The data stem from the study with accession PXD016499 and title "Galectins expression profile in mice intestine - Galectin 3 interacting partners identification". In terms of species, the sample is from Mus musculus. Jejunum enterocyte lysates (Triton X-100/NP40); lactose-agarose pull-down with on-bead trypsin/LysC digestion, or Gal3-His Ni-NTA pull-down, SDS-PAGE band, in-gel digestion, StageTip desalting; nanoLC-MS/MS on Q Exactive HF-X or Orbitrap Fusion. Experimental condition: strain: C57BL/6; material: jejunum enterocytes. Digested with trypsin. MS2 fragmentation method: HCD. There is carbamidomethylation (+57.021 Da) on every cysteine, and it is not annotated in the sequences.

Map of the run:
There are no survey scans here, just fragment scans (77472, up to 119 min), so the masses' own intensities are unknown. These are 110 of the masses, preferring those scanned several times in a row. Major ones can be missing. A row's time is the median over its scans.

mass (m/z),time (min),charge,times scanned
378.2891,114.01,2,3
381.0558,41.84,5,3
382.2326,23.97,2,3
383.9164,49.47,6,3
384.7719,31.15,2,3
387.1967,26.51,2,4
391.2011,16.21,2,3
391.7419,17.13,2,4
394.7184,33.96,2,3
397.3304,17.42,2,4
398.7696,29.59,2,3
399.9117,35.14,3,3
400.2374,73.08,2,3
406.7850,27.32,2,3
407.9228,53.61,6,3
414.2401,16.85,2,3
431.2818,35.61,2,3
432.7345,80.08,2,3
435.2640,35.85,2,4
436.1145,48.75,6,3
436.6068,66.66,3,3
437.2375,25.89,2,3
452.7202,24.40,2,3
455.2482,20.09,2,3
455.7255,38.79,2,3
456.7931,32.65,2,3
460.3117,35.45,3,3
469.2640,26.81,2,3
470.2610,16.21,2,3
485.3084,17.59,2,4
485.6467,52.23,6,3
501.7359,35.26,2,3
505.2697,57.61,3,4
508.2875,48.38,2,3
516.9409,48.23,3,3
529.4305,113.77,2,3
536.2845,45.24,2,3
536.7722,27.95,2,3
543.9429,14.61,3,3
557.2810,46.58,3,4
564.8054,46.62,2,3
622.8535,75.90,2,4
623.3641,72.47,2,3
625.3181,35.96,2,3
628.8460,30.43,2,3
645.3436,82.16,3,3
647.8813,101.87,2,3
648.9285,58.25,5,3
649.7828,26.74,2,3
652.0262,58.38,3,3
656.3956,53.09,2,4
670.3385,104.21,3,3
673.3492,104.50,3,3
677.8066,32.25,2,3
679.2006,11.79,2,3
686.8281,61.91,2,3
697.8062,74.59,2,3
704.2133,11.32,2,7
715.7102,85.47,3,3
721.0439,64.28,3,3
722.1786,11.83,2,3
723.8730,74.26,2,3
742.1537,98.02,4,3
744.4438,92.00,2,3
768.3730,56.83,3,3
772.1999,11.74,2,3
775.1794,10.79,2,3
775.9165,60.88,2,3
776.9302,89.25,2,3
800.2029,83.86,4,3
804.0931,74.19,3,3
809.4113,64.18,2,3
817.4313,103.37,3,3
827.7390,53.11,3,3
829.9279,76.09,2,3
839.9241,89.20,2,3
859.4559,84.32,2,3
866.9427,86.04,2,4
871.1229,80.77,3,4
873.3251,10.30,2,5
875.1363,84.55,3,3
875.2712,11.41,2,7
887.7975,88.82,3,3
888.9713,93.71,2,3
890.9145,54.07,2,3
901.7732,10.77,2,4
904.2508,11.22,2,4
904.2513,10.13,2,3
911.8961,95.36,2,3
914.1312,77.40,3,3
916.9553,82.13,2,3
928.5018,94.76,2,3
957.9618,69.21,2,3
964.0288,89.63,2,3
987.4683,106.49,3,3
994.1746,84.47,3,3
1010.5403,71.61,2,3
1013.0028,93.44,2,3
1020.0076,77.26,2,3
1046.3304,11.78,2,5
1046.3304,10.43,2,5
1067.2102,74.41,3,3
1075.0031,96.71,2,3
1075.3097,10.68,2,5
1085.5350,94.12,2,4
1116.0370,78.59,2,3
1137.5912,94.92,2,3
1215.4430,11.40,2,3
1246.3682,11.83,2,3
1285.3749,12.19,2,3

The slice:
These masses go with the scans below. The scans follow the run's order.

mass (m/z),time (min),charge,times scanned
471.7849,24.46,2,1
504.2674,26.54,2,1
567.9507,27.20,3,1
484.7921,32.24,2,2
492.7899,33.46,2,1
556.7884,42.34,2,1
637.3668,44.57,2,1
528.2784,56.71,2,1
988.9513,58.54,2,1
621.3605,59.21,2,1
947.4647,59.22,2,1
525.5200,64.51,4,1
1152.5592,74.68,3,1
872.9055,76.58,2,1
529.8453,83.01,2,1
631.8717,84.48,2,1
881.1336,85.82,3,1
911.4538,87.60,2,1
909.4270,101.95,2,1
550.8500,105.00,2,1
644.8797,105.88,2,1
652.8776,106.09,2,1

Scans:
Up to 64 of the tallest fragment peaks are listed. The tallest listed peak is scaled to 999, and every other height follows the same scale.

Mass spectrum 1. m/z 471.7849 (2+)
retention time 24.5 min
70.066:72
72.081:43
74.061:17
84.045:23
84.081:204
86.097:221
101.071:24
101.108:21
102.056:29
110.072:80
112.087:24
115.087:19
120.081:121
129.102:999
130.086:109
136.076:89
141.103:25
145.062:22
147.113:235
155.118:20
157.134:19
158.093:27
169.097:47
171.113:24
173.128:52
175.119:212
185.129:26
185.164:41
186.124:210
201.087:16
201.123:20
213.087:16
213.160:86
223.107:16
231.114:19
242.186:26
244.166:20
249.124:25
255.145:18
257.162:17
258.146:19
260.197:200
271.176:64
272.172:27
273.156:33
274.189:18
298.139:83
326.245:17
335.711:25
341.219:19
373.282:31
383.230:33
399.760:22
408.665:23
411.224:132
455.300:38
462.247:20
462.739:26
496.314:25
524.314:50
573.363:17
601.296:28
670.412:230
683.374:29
Assignment: SGKPAELLK, secure
Peak identities: 70.07 is Imm-P, 84.05 is Imm-E-H2O, 84.08 is Imm-K-NH3, 86.10 is Imm-L/I, 101.11 is Imm-K, 102.06 is Imm-E, 129.10 is y1-H2O, 130.09 is y1-NH3, 145.06 is b2, 147.11 is y1, 242.19 is y2-H2O, 255.15 is b3-H2O, 260.20 is y2, 273.16 is b3, 298.14 is int PAE, 335.71 is y6++, 373.28 is y3, 399.76 is y7++, 411.22 is int PAEL, 573.36 is y5, 670.41 is y6, 683.37 is b7

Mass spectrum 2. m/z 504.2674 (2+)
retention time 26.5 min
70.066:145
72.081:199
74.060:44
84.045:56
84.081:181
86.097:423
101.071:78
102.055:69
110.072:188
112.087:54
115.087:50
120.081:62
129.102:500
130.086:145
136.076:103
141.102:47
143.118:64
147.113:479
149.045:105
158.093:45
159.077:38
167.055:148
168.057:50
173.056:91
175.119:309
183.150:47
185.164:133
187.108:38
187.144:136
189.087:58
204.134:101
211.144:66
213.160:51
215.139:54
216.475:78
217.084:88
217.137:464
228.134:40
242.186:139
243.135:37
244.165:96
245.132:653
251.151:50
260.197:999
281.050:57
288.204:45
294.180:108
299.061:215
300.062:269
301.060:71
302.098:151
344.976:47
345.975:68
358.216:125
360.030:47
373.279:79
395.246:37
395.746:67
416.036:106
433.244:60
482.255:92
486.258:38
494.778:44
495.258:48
Assignment: TLRFEGER, favoured
Peak identities: 74.06 is a1, 84.05 is Imm-E-H2O, 86.10 is Imm-L/I, 102.06 is Imm-E, 112.09 is Imm-R-NH3, 120.08 is Imm-F, 158.09 is y1-NH3, 175.12 is y1, 187.14 is a2, 215.14 is b2, 495.26 is parent-H2O++

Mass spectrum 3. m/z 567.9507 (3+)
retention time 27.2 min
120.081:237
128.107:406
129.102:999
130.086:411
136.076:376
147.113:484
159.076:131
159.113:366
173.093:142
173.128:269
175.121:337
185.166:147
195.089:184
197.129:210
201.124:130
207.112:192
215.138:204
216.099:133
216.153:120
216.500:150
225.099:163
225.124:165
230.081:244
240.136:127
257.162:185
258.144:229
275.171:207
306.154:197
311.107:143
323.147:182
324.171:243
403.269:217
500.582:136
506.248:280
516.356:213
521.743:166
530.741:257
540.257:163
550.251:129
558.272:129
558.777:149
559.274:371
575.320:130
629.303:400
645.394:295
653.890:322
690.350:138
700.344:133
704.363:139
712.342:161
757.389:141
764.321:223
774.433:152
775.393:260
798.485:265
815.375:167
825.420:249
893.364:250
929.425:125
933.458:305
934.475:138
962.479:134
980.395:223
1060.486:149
Assignment: unassigned

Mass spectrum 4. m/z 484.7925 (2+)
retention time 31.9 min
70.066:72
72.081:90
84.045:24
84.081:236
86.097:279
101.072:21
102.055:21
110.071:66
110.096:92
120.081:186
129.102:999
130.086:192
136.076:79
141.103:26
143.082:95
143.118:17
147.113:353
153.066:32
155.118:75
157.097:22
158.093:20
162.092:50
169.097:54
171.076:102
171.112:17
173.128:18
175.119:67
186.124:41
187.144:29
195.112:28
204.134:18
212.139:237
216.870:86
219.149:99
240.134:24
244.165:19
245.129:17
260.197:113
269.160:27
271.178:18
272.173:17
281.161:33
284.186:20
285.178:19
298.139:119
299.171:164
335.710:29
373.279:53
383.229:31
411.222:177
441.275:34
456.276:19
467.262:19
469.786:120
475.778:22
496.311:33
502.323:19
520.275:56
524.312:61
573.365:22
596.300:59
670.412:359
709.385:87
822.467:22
Compared with scan 1, this peptide measures about 26.02 Da heavier. The peaks in common include scan 1's y1, y2, y3, y5, y6 and y6++. Shifted by that mass: that scan's b2 to 171.08, b3 to 299.17, b7 to 709.39.
Assignment: [Delta:H(2)C(2)]-SGKPAELLK, uncertain
Peak identities: 70.07 is Imm-P, 84.05 is Imm-E-H2O, 84.08 is Imm-K-NH3, 86.10 is Imm-L/I, 102.06 is Imm-E, 129.10 is y1-H2O, 130.09 is y1-NH3, 143.08 is a2, 147.11 is y1, 153.07 is b2-H2O, 171.08 is b2, 260.20 is y2, 271.18 is a3, 281.16 is b3-H2O, 298.14 is int PAE, 299.17 is b3, 335.71 is y6++, 373.28 is y3, 411.22 is int PAEL, 467.26 is b5, 502.32 is y4, 573.37 is y5, 596.30 is b6, 670.41 is y6, 709.39 is b7, 822.47 is b8

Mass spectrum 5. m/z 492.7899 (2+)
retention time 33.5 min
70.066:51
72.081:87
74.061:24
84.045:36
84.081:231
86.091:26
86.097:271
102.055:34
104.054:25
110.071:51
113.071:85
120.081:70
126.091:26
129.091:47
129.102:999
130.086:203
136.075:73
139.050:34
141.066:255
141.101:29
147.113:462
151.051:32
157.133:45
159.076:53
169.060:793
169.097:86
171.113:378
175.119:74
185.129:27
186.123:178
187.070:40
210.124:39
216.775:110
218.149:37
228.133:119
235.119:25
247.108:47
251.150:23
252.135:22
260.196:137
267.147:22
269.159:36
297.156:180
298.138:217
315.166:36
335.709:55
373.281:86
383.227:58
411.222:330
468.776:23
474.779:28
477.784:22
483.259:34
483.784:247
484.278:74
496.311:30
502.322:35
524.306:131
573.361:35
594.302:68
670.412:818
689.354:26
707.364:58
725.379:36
Against scan 1, the neutral mass is about 42.01 Da heavier. Shared peaks include scan 1's y1, y2, y3, y5, y6 and y6++. Shifted by that mass: that scan's b2 to 187.07, b3 to 315.17, b7 to 725.38.
Assignment: [Acetyl]-SGKPAELLK, probable
Peak identities: 70.07 is Imm-P, 84.05 is Imm-E-H2O, 84.08 is Imm-K-NH3, 86.10 is Imm-L/I, 102.06 is a1, 129.10 is y1-H2O, 130.09 is y1-NH3, 141.10 is int PA-CO, 147.11 is y1, 159.08 is a2, 169.06 is b2-H2O, 169.10 is int PA, 186.12 is int GK, 187.07 is b2, 260.20 is y2, 297.16 is b3-H2O, 298.14 is b3-NH3, 315.17 is b3, 335.71 is y6++, 373.28 is y3, 411.22 is b8-NH3++, 483.26 is b5, 483.78 is parent-H2O++, 484.28 is parent-NH3++, 502.32 is y4, 524.31 is int PAELL, 573.36 is y5, 670.41 is y6, 707.36 is b7-H2O, 725.38 is b7

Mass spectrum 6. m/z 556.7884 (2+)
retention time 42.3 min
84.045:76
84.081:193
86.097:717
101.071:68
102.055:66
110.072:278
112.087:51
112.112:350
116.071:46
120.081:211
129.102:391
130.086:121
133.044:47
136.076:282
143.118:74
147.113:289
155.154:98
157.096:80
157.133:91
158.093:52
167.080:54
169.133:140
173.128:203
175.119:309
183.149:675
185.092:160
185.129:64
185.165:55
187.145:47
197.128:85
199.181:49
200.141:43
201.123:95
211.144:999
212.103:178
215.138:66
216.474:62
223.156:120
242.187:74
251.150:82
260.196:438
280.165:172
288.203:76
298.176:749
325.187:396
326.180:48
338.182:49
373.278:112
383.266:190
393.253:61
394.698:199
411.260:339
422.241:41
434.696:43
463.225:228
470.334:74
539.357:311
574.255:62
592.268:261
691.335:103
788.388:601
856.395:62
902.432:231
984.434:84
Assignment: [Delta:H(2)C(2)]-IANPVEGSSGR, probable
Peak identities: 84.05 is Imm-E-H2O, 86.10 is Imm-L/I, 102.06 is Imm-E, 112.09 is Imm-R-NH3, 112.11 is a1, 158.09 is y1-NH3, 169.13 is int PV-CO, 175.12 is y1, 183.15 is a2, 197.13 is int PV, 211.14 is b2, 212.10 is int NP, 325.19 is b3, 394.70 is y8++, 422.24 is b4, 463.23 is y5, 574.26 is y6-H2O, 592.27 is y6, 691.34 is y7, 788.39 is y8, 902.43 is y9

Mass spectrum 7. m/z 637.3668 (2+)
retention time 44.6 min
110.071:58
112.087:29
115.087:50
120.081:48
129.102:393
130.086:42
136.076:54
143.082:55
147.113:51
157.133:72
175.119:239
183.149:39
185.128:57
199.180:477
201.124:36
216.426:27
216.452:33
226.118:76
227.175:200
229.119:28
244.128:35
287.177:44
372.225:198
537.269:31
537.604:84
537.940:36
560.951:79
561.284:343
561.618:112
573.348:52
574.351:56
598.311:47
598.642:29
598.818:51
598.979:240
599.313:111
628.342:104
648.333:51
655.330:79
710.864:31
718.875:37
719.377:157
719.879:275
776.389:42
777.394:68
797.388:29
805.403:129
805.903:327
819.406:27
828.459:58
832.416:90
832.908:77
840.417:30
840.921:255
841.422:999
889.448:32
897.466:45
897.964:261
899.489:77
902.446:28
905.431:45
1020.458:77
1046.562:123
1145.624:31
Assignment: KVFASLPQVER, probable
Peak identities: 112.09 is Imm-R-NH3, 120.08 is Imm-F, 175.12 is y1, 372.23 is b7++, 628.34 is y5, 828.46 is y7, 899.49 is y8, 1046.56 is y9, 1145.62 is y10

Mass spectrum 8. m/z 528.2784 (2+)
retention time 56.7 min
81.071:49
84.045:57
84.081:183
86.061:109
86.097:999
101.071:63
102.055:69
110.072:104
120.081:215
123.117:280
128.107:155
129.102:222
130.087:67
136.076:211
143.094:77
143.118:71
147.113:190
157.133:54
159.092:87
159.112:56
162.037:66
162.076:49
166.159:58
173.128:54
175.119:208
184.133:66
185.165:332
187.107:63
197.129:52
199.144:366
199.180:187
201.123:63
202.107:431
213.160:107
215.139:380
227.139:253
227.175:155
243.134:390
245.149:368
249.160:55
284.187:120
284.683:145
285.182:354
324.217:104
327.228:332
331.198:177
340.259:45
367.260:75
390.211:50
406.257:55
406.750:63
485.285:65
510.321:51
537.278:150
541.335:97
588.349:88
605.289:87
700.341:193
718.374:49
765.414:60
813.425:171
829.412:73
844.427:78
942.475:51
Assignment: LEIYFQSR, secure
Peak identities: 84.05 is Imm-E-H2O, 86.10 is Imm-L/I, 101.07 is Imm-Q, 102.06 is Imm-E, 120.08 is Imm-F, 136.08 is Imm-Y, 175.12 is y1, 215.14 is a2, 243.13 is b2, 390.21 is y3, 537.28 is y4, 700.34 is y5, 813.43 is y6, 942.48 is y7

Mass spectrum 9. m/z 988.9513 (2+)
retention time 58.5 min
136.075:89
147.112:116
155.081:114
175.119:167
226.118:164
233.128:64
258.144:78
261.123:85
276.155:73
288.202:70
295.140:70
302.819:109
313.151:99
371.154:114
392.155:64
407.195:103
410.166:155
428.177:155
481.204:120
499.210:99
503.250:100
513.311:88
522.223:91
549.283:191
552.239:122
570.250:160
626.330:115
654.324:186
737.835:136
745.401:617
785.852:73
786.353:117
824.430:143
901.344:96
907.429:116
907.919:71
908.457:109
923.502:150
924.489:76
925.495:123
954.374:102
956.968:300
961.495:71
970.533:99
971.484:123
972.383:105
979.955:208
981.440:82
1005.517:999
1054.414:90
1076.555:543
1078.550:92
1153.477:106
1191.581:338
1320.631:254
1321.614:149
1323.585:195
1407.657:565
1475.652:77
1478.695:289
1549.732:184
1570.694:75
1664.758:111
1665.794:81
Assignment: GPASDAASEDAPYPVCTLR, secure
Peak identities: 136.08 is Imm-Y, 155.08 is b2, 175.12 is y1, 226.12 is b3, 233.13 is int PY-CO, 261.12 is int PY, 288.20 is y2, 295.14 is b4-H2O, 313.15 is b4, 371.15 is int PASD, 410.17 is b5-H2O, 428.18 is b5, 481.20 is b6-H2O, 499.21 is b6, 549.28 is y4, 552.24 is b7-H2O, 570.25 is b7, 745.40 is y6, 901.34 is b10, 908.46 is y7, 954.37 is b11-H2O, 972.38 is b11, 979.96 is parent-H2O++, 1005.52 is y8, 1076.56 is y9, 1191.58 is y10, 1320.63 is y11, 1407.66 is y12, 1478.70 is y13, 1549.73 is y14, 1664.76 is y15

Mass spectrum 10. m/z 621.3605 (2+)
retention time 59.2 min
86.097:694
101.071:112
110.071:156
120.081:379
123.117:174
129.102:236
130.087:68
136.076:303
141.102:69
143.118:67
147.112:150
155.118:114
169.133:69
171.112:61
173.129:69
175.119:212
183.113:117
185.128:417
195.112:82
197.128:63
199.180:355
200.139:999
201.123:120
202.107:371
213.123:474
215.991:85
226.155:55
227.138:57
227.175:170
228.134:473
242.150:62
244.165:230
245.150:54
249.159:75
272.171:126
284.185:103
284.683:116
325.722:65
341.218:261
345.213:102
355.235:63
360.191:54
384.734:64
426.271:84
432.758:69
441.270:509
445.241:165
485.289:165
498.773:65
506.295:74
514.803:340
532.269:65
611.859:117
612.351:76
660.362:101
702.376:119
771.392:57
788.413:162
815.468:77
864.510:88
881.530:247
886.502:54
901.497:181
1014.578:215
Assignment: NILIQSDLTPK, secure
Peak identities: 86.10 is Imm-L/I, 101.07 is Imm-Q, 129.10 is y1-H2O, 130.09 is y1-NH3, 147.11 is y1, 200.14 is a2, 226.16 is y2-H2O, 227.14 is y2-NH3, 228.13 is b2, 244.17 is y2, 341.22 is b3, 345.21 is y3, 355.24 is int LIQ, 441.27 is y4-NH3, 612.35 is parent-H2O++, 660.36 is y6, 771.39 is y7-NH3, 788.41 is y7, 901.50 is y8, 1014.58 is y9

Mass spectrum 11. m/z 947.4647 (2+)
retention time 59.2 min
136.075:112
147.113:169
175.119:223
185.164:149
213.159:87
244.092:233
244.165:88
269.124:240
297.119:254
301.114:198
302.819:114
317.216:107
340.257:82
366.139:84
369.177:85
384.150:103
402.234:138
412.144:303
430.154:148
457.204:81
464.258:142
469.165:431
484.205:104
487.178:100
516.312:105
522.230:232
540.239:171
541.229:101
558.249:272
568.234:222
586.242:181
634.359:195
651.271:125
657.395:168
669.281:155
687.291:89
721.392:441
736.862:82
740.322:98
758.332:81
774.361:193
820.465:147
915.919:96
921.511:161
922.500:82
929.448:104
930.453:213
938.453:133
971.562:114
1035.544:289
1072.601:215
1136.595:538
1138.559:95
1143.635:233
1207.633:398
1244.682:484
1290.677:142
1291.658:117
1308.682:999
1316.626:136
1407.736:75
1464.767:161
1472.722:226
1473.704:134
Assignment: EGGADGVTATNTVSGLM[Oxidation]GLK, secure
Peak identities: 147.11 is y1, 244.09 is b3, 297.12 is b4-H2O, 301.11 is int GGAD, 317.22 is y3, 412.14 is b5-H2O, 430.15 is b5, 464.26 is y4, 469.17 is b6-H2O, 487.18 is b6, 558.25 is a7, 568.23 is b7-H2O, 586.24 is b7, 634.36 is y6, 657.40 is y7-CH4SO, 669.28 is b8-H2O, 687.29 is b8, 721.39 is y7, 740.32 is b9-H2O, 758.33 is b9, 820.47 is y8, 921.51 is y9, 938.45 is parent-H2O++, 1035.54 is y10, 1072.60 is y11-CH4SO, 1136.60 is y11, 1143.64 is y12-CH4SO, 1207.63 is y12, 1244.68 is y13-CH4SO, 1290.68 is y13-H2O, 1291.66 is y13-NH3, 1308.68 is y13, 1407.74 is y14, 1464.77 is y15

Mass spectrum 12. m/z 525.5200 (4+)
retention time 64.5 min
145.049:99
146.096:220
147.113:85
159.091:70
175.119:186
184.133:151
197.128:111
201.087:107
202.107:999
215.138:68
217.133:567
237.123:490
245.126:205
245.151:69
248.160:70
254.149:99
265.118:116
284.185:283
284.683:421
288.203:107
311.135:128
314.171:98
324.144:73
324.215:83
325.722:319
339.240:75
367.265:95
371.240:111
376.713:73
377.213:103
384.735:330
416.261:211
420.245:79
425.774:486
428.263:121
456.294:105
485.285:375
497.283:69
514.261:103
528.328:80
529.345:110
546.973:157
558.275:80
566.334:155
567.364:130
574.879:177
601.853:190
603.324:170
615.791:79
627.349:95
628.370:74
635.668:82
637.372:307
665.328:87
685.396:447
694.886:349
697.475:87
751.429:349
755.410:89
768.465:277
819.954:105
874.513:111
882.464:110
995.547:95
Assignment: NCWHLDAATRPTFLQLR, secure
Peak identities: 159.09 is Imm-W, 175.12 is y1, 288.20 is y2, 416.26 is y3, 529.35 is y4, 546.97 is y14+++, 566.33 is y9++, 601.85 is y10++, 628.37 is y11-H2O++, 637.37 is y11++, 694.89 is y12++, 751.43 is y13++, 819.95 is y14++, 874.51 is y7

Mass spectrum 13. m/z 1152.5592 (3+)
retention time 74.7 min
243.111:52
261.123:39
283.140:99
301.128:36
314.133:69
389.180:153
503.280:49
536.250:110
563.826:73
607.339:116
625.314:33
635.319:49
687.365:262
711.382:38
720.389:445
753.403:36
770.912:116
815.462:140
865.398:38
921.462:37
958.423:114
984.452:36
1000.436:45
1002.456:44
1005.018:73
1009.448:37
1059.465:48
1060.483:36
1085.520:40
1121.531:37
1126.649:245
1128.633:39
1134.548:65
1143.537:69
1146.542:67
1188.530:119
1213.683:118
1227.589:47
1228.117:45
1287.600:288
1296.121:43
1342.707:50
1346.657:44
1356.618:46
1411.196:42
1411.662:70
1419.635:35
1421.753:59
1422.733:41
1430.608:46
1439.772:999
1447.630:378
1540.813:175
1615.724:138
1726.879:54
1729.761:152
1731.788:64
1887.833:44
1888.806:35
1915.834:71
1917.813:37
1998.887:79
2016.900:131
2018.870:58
Assignment: [Acetyl]-AFQFVETHGEVCPANWTPESPTIKPSPTASK, favoured
Peak identities: 243.11 is b2-H2O, 261.12 is b2, 283.14 is int PAN, 301.13 is int NW, 314.13 is int PES, 389.18 is b3, 503.28 is y5, 536.25 is b4, 563.83 is y11++, 607.34 is y12++, 625.31 is int PESPTI, 635.32 is b5, 687.37 is y7, 711.38 is y14-H2O++, 720.39 is y14++, 770.91 is y15++, 815.46 is y8, 865.40 is b7, 958.42 is b16++, 984.45 is b8-H2O, 1000.44 is b17-NH3++, 1002.46 is b8, 1005.02 is y19++, 1126.65 is y11, 1134.55 is y21++, 1146.54 is parent-H2O+++, 1188.53 is b10, 1213.68 is y12, 1227.59 is y23++, 1287.60 is b11, 1296.12 is y24++, 1342.71 is y13, 1346.66 is y25++, 1411.20 is y26++, 1419.64 is a12, 1421.75 is y14-H2O, 1422.73 is y14-NH3, 1430.61 is b12-NH3, 1439.77 is y14, 1447.63 is b12, 1540.81 is y15, 1615.72 is b14, 1726.88 is y16, 1729.76 is b15, 1887.83 is a16, 1915.83 is b16, 1998.89 is b17-H2O, 2016.90 is b17

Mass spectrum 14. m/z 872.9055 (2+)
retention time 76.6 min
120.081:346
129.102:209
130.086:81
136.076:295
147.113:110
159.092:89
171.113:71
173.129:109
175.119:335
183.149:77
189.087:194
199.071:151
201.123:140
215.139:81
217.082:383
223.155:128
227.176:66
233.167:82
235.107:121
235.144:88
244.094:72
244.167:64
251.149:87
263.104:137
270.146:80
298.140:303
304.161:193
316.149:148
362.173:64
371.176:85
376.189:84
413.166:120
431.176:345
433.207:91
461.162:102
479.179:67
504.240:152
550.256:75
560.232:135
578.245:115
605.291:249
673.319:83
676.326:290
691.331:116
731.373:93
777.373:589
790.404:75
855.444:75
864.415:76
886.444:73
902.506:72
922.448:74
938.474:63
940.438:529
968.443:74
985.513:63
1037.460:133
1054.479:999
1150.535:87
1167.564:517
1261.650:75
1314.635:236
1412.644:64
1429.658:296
Assignment: DTVDFLNYTATAEER, secure
Peak identities: 120.08 is Imm-F, 136.08 is Imm-Y, 173.13 is int TV-CO, 175.12 is y1, 189.09 is a2, 199.07 is b2-H2O, 201.12 is int TV, 217.08 is b2, 235.11 is int DF-CO, 263.10 is int DF, 298.14 is b3-H2O, 304.16 is y2, 316.15 is b3, 362.17 is int VDF, 376.19 is int DFL, 413.17 is b4-H2O, 431.18 is b4, 433.21 is y3, 504.24 is y4, 560.23 is b5-H2O, 578.25 is b5, 605.29 is y5, 673.32 is b6-H2O, 676.33 is y6, 691.33 is b6, 777.37 is y7, 940.44 is y8, 968.44 is b8, 1037.46 is y9-NH3, 1054.48 is y9, 1150.54 is y10-NH3, 1167.56 is y10, 1314.64 is y11, 1412.64 is y12-NH3, 1429.66 is y12

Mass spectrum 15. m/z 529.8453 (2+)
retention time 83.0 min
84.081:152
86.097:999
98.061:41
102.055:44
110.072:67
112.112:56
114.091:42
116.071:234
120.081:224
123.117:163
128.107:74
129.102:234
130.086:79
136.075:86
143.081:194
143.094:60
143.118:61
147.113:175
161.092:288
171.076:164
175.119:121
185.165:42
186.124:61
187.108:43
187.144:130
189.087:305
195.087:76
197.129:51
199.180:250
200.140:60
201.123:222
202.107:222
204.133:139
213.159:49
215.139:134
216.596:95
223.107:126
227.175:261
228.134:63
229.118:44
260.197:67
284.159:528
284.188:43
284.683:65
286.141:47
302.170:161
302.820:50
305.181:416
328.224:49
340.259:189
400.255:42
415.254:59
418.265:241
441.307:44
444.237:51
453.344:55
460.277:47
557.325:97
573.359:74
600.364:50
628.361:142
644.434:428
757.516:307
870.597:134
Assignment: STLLLLLTGK, secure
Peak identities: 84.08 is Imm-K-NH3, 86.10 is Imm-L/I, 129.10 is y1-H2O, 130.09 is y1-NH3, 147.11 is y1, 161.09 is a2, 171.08 is b2-H2O, 186.12 is y2-H2O, 187.11 is y2-NH3, 187.14 is int TL-CO, 189.09 is b2, 197.13 is int TL-H2O, 199.18 is int LL-CO, 204.13 is y2, 215.14 is int TL, 227.18 is int LL, 284.16 is b3-H2O, 302.17 is b3, 305.18 is y3, 328.22 is int TLL, 340.26 is int LLL, 400.26 is y4-H2O, 415.25 is b4, 418.27 is y4, 441.31 is int TLLL, 453.34 is int LLLL, 644.43 is y6, 757.52 is y7, 870.60 is y8

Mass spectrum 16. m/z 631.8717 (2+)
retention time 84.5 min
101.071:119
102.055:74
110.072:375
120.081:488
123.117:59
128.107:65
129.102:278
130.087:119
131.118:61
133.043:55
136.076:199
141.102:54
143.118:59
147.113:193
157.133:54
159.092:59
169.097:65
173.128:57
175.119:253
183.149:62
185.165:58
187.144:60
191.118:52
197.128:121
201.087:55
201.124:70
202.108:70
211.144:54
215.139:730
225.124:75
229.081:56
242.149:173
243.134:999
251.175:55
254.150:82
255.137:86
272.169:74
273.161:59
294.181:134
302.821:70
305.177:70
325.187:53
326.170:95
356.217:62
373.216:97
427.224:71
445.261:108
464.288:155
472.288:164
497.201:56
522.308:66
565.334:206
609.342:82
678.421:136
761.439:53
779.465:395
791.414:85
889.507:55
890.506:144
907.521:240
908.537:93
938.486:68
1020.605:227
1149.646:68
Assignment: IEIQTLTGLFK, secure
Peak identities: 101.07 is Imm-Q, 102.06 is Imm-E, 120.08 is Imm-F, 129.10 is y1-H2O, 130.09 is y1-NH3, 147.11 is y1, 215.14 is a2, 225.12 is b2-H2O, 242.15 is int IQ, 243.13 is b2, 294.18 is y2, 356.22 is b3, 445.26 is y8-H2O++, 464.29 is y4, 565.33 is y5, 678.42 is y6, 779.47 is y7, 889.51 is y8-H2O, 890.51 is y8-NH3, 907.52 is y8, 1020.61 is y9, 1149.65 is y10

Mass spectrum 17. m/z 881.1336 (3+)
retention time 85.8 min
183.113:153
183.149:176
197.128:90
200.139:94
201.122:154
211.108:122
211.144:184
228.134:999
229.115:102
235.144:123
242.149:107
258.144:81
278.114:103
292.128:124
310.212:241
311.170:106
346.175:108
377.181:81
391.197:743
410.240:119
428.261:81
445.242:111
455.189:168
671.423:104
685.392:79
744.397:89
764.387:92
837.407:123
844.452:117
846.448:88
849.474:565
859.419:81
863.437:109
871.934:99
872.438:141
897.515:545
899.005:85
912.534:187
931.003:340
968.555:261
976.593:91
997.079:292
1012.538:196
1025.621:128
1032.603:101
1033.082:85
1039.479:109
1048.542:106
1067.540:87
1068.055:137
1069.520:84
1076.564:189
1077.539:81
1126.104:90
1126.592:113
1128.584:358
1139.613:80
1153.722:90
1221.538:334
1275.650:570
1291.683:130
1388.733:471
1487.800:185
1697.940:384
Assignment: LNYVQYYPIVIFCAPESRPALK, secure
Peak identities: 183.15 is int PI-CO, 200.14 is a2, 211.11 is b2-NH3, 211.14 is int PI, 228.13 is b2, 278.11 is int NY, 292.13 is int QY, 310.21 is int PIV, 377.18 is int NYV, 391.20 is b3, 455.19 is int QYY, 671.42 is y6, 744.40 is y13++, 849.47 is y15++, 897.52 is y8, 931.00 is y16++, 968.56 is y9, 1012.54 is y17++, 1068.06 is y18-NH3++, 1076.56 is y18++, 1126.10 is y19++, 1128.58 is y10, 1275.65 is y11, 1388.73 is y12, 1487.80 is y13, 1697.94 is y15

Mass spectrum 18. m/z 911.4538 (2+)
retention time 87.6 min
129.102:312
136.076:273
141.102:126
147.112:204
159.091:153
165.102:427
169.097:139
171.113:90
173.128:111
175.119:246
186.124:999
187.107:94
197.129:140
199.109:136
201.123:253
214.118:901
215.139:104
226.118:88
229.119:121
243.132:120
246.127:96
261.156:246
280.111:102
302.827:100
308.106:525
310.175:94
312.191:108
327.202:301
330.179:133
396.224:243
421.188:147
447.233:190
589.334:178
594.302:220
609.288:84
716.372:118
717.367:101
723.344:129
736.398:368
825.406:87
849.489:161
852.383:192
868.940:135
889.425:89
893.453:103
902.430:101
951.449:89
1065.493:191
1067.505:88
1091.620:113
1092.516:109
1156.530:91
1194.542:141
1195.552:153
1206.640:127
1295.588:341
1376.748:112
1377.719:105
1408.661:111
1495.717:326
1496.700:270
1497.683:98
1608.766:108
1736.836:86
Assignment: NVISLTENVEEFWNK, secure
Peak identities: 129.10 is y1-H2O, 147.11 is y1, 159.09 is Imm-W, 173.13 is int IS-CO, 186.12 is a2, 197.13 is int LT-H2O, 201.12 is int IS, 214.12 is b2, 215.14 is int LT, 229.12 is int VE, 261.16 is y2, 310.18 is b3-NH3, 327.20 is b3, 396.22 is b4-H2O, 447.23 is y3, 594.30 is y4, 723.34 is y5, 852.38 is y6, 951.45 is y7, 1065.49 is y8, 1194.54 is y9, 1195.55 is y9 M+1, 1295.59 is y10, 1408.66 is y11, 1495.72 is y12

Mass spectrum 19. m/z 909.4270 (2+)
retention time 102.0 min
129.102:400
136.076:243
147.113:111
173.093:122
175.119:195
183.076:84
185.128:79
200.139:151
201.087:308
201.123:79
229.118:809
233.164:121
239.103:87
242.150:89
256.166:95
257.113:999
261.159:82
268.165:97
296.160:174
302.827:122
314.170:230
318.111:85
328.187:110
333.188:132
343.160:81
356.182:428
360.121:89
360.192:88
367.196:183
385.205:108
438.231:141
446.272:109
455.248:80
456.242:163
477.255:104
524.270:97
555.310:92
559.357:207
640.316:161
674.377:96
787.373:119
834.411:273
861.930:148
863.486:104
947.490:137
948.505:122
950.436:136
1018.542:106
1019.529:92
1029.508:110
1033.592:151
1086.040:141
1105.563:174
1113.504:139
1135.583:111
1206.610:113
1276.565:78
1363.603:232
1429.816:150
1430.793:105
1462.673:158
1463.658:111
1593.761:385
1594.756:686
Assignment: [Acetyl]-DVVVSYYYFYQMAK, favoured
Peak identities: 129.10 is y1-H2O, 136.08 is Imm-Y, 147.11 is y1, 200.14 is y2-H2O, 201.12 is y2-NH3, 229.12 is a2, 239.10 is b2-H2O, 257.11 is b2, 328.19 is a3, 356.18 is b3, 455.25 is b4, 477.26 is y4, 524.27 is b5-H2O, 640.32 is y5, 787.37 is y6, 950.44 is y7, 1113.50 is y8, 1276.57 is y9, 1363.60 is y10, 1462.67 is y11

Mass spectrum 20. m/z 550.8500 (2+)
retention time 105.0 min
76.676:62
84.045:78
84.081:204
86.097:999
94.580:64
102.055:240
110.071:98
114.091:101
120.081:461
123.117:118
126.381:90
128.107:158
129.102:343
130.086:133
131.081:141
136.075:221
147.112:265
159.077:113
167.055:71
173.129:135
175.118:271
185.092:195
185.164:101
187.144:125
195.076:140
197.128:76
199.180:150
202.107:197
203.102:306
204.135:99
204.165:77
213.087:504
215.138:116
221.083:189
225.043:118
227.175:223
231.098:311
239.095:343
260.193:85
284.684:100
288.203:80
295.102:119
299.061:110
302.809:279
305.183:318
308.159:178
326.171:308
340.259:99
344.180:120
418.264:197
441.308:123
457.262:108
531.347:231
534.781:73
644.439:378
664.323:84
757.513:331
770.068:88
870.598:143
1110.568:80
Compared with scan 15, this peptide measures about 42.01 Da heavier. The peaks in common include scan 15's y1, y2, y3, y4, y6, y7 and y8. Shifted by that mass: that scan's b2 to 231.10, b3 to 344.18, b4 to 457.26.
Assignment: [Acetyl]-STLLLLLTGK, probable
Peak identities: 84.08 is Imm-K-NH3, 86.10 is Imm-L/I, 102.06 is a1, 129.10 is y1-H2O, 130.09 is y1-NH3, 131.08 is int TG-CO, 147.11 is y1, 159.08 is int TG, 187.14 is int TL-CO, 197.13 is int TL-H2O, 199.18 is int LL-CO, 203.10 is a2, 204.14 is y2, 213.09 is b2-H2O, 215.14 is int TL, 227.18 is int LL, 231.10 is b2, 305.18 is y3, 326.17 is b3-H2O, 340.26 is int LLL, 344.18 is b3, 418.26 is y4, 441.31 is int TLLL, 457.26 is b4, 531.35 is y5, 644.44 is y6, 757.51 is y7, 870.60 is y8

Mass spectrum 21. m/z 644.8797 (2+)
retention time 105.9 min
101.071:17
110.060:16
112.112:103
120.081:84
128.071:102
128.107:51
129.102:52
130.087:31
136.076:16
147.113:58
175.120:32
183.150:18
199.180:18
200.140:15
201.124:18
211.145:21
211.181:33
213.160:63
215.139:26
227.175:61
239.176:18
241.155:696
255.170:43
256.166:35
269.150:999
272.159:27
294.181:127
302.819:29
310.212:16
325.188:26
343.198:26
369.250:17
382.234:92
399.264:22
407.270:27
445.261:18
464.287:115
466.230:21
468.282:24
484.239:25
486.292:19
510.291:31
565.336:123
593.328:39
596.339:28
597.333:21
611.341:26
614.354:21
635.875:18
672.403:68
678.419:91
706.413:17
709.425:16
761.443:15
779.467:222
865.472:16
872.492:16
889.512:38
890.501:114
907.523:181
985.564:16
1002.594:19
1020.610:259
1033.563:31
Compared with scan 16, the neutral mass is about 26.02 Da heavier. Shared peaks include scan 16's y1, y2, y4, y5, y6, y7, y8 and y9. Moved by the same mass: scan 16's b2 to 269.15, b3 to 382.23.
Assignment: [Delta:H(2)C(2)]-IEIQTLTGLFK, favoured
Peak identities: 101.07 is Imm-Q, 112.11 is a1, 120.08 is Imm-F, 129.10 is y1-H2O, 130.09 is y1-NH3, 147.11 is y1, 215.14 is int TL, 241.16 is a2, 269.15 is b2, 272.16 is int LTG, 294.18 is y2, 325.19 is int IQT-H2O, 343.20 is int IQT, 382.23 is b3, 445.26 is y8-H2O++, 464.29 is y4, 510.29 is b4, 565.34 is y5, 593.33 is b5-H2O, 611.34 is b5, 635.88 is parent-H2O++, 678.42 is y6, 706.41 is b6-H2O, 779.47 is y7, 865.47 is b8-NH3, 889.51 is y8-H2O, 890.50 is y8-NH3, 907.52 is y8, 1002.59 is y9-H2O, 1020.61 is y9

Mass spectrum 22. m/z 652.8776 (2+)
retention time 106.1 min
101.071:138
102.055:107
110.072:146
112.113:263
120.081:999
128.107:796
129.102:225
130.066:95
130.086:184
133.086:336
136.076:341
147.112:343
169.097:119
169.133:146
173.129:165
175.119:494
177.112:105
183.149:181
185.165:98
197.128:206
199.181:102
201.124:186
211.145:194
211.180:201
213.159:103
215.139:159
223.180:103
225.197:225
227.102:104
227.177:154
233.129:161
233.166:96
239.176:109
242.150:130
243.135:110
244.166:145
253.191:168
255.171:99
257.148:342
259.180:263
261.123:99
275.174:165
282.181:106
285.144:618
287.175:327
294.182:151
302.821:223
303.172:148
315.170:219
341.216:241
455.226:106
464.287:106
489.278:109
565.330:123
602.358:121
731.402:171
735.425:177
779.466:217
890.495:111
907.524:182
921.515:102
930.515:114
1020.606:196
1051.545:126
Compared with scan 16, this peptide measures about 42.01 Da heavier. Shared peaks include that scan's y1, y2, y4, y5, y7, y8 and y9. Shifted by that mass: scan 16's b2 to 285.14.
Assignment: [Acetyl]-IEIQTLTGLFK, favoured
Peak identities: 101.07 is Imm-Q, 102.06 is Imm-E, 120.08 is Imm-F, 128.11 is a1, 129.10 is y1-H2O, 130.09 is y1-NH3, 147.11 is y1, 257.15 is a2, 285.14 is b2, 294.18 is y2, 464.29 is y4, 565.33 is y5, 779.47 is y7, 890.50 is y8-NH3, 907.52 is y8, 1020.61 is y9

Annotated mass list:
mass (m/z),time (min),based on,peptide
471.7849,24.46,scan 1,SGKPAELLK
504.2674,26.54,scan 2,TLRFEGER (uncertain)
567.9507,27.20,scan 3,unassigned
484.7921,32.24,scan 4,[Delta:H(2)C(2)]-SGKPAELLK (uncertain)
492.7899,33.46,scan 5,[Acetyl]-SGKPAELLK
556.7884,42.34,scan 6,[Delta:H(2)C(2)]-IANPVEGSSGR
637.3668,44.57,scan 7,KVFASLPQVER
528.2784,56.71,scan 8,LEIYFQSR
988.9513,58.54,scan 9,GPASDAASEDAPYPVCTLR
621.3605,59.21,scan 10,NILIQSDLTPK
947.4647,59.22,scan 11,EGGADGVTATNTVSGLM[Oxidation]GLK
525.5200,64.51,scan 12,NCWHLDAATRPTFLQLR
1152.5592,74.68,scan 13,[Acetyl]-AFQFVETHGEVCPANWTPESPTIKPSPTASK (uncertain)
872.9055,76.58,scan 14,DTVDFLNYTATAEER
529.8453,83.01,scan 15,STLLLLLTGK
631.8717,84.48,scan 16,IEIQTLTGLFK
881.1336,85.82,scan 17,LNYVQYYPIVIFCAPESRPALK
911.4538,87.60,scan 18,NVISLTENVEEFWNK
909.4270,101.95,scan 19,[Acetyl]-DVVVSYYYFYQMAK (uncertain)
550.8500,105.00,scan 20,[Acetyl]-STLLLLLTGK
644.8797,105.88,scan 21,[Delta:H(2)C(2)]-IEIQTLTGLFK (uncertain)
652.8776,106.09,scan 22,[Acetyl]-IEIQTLTGLFK (uncertain)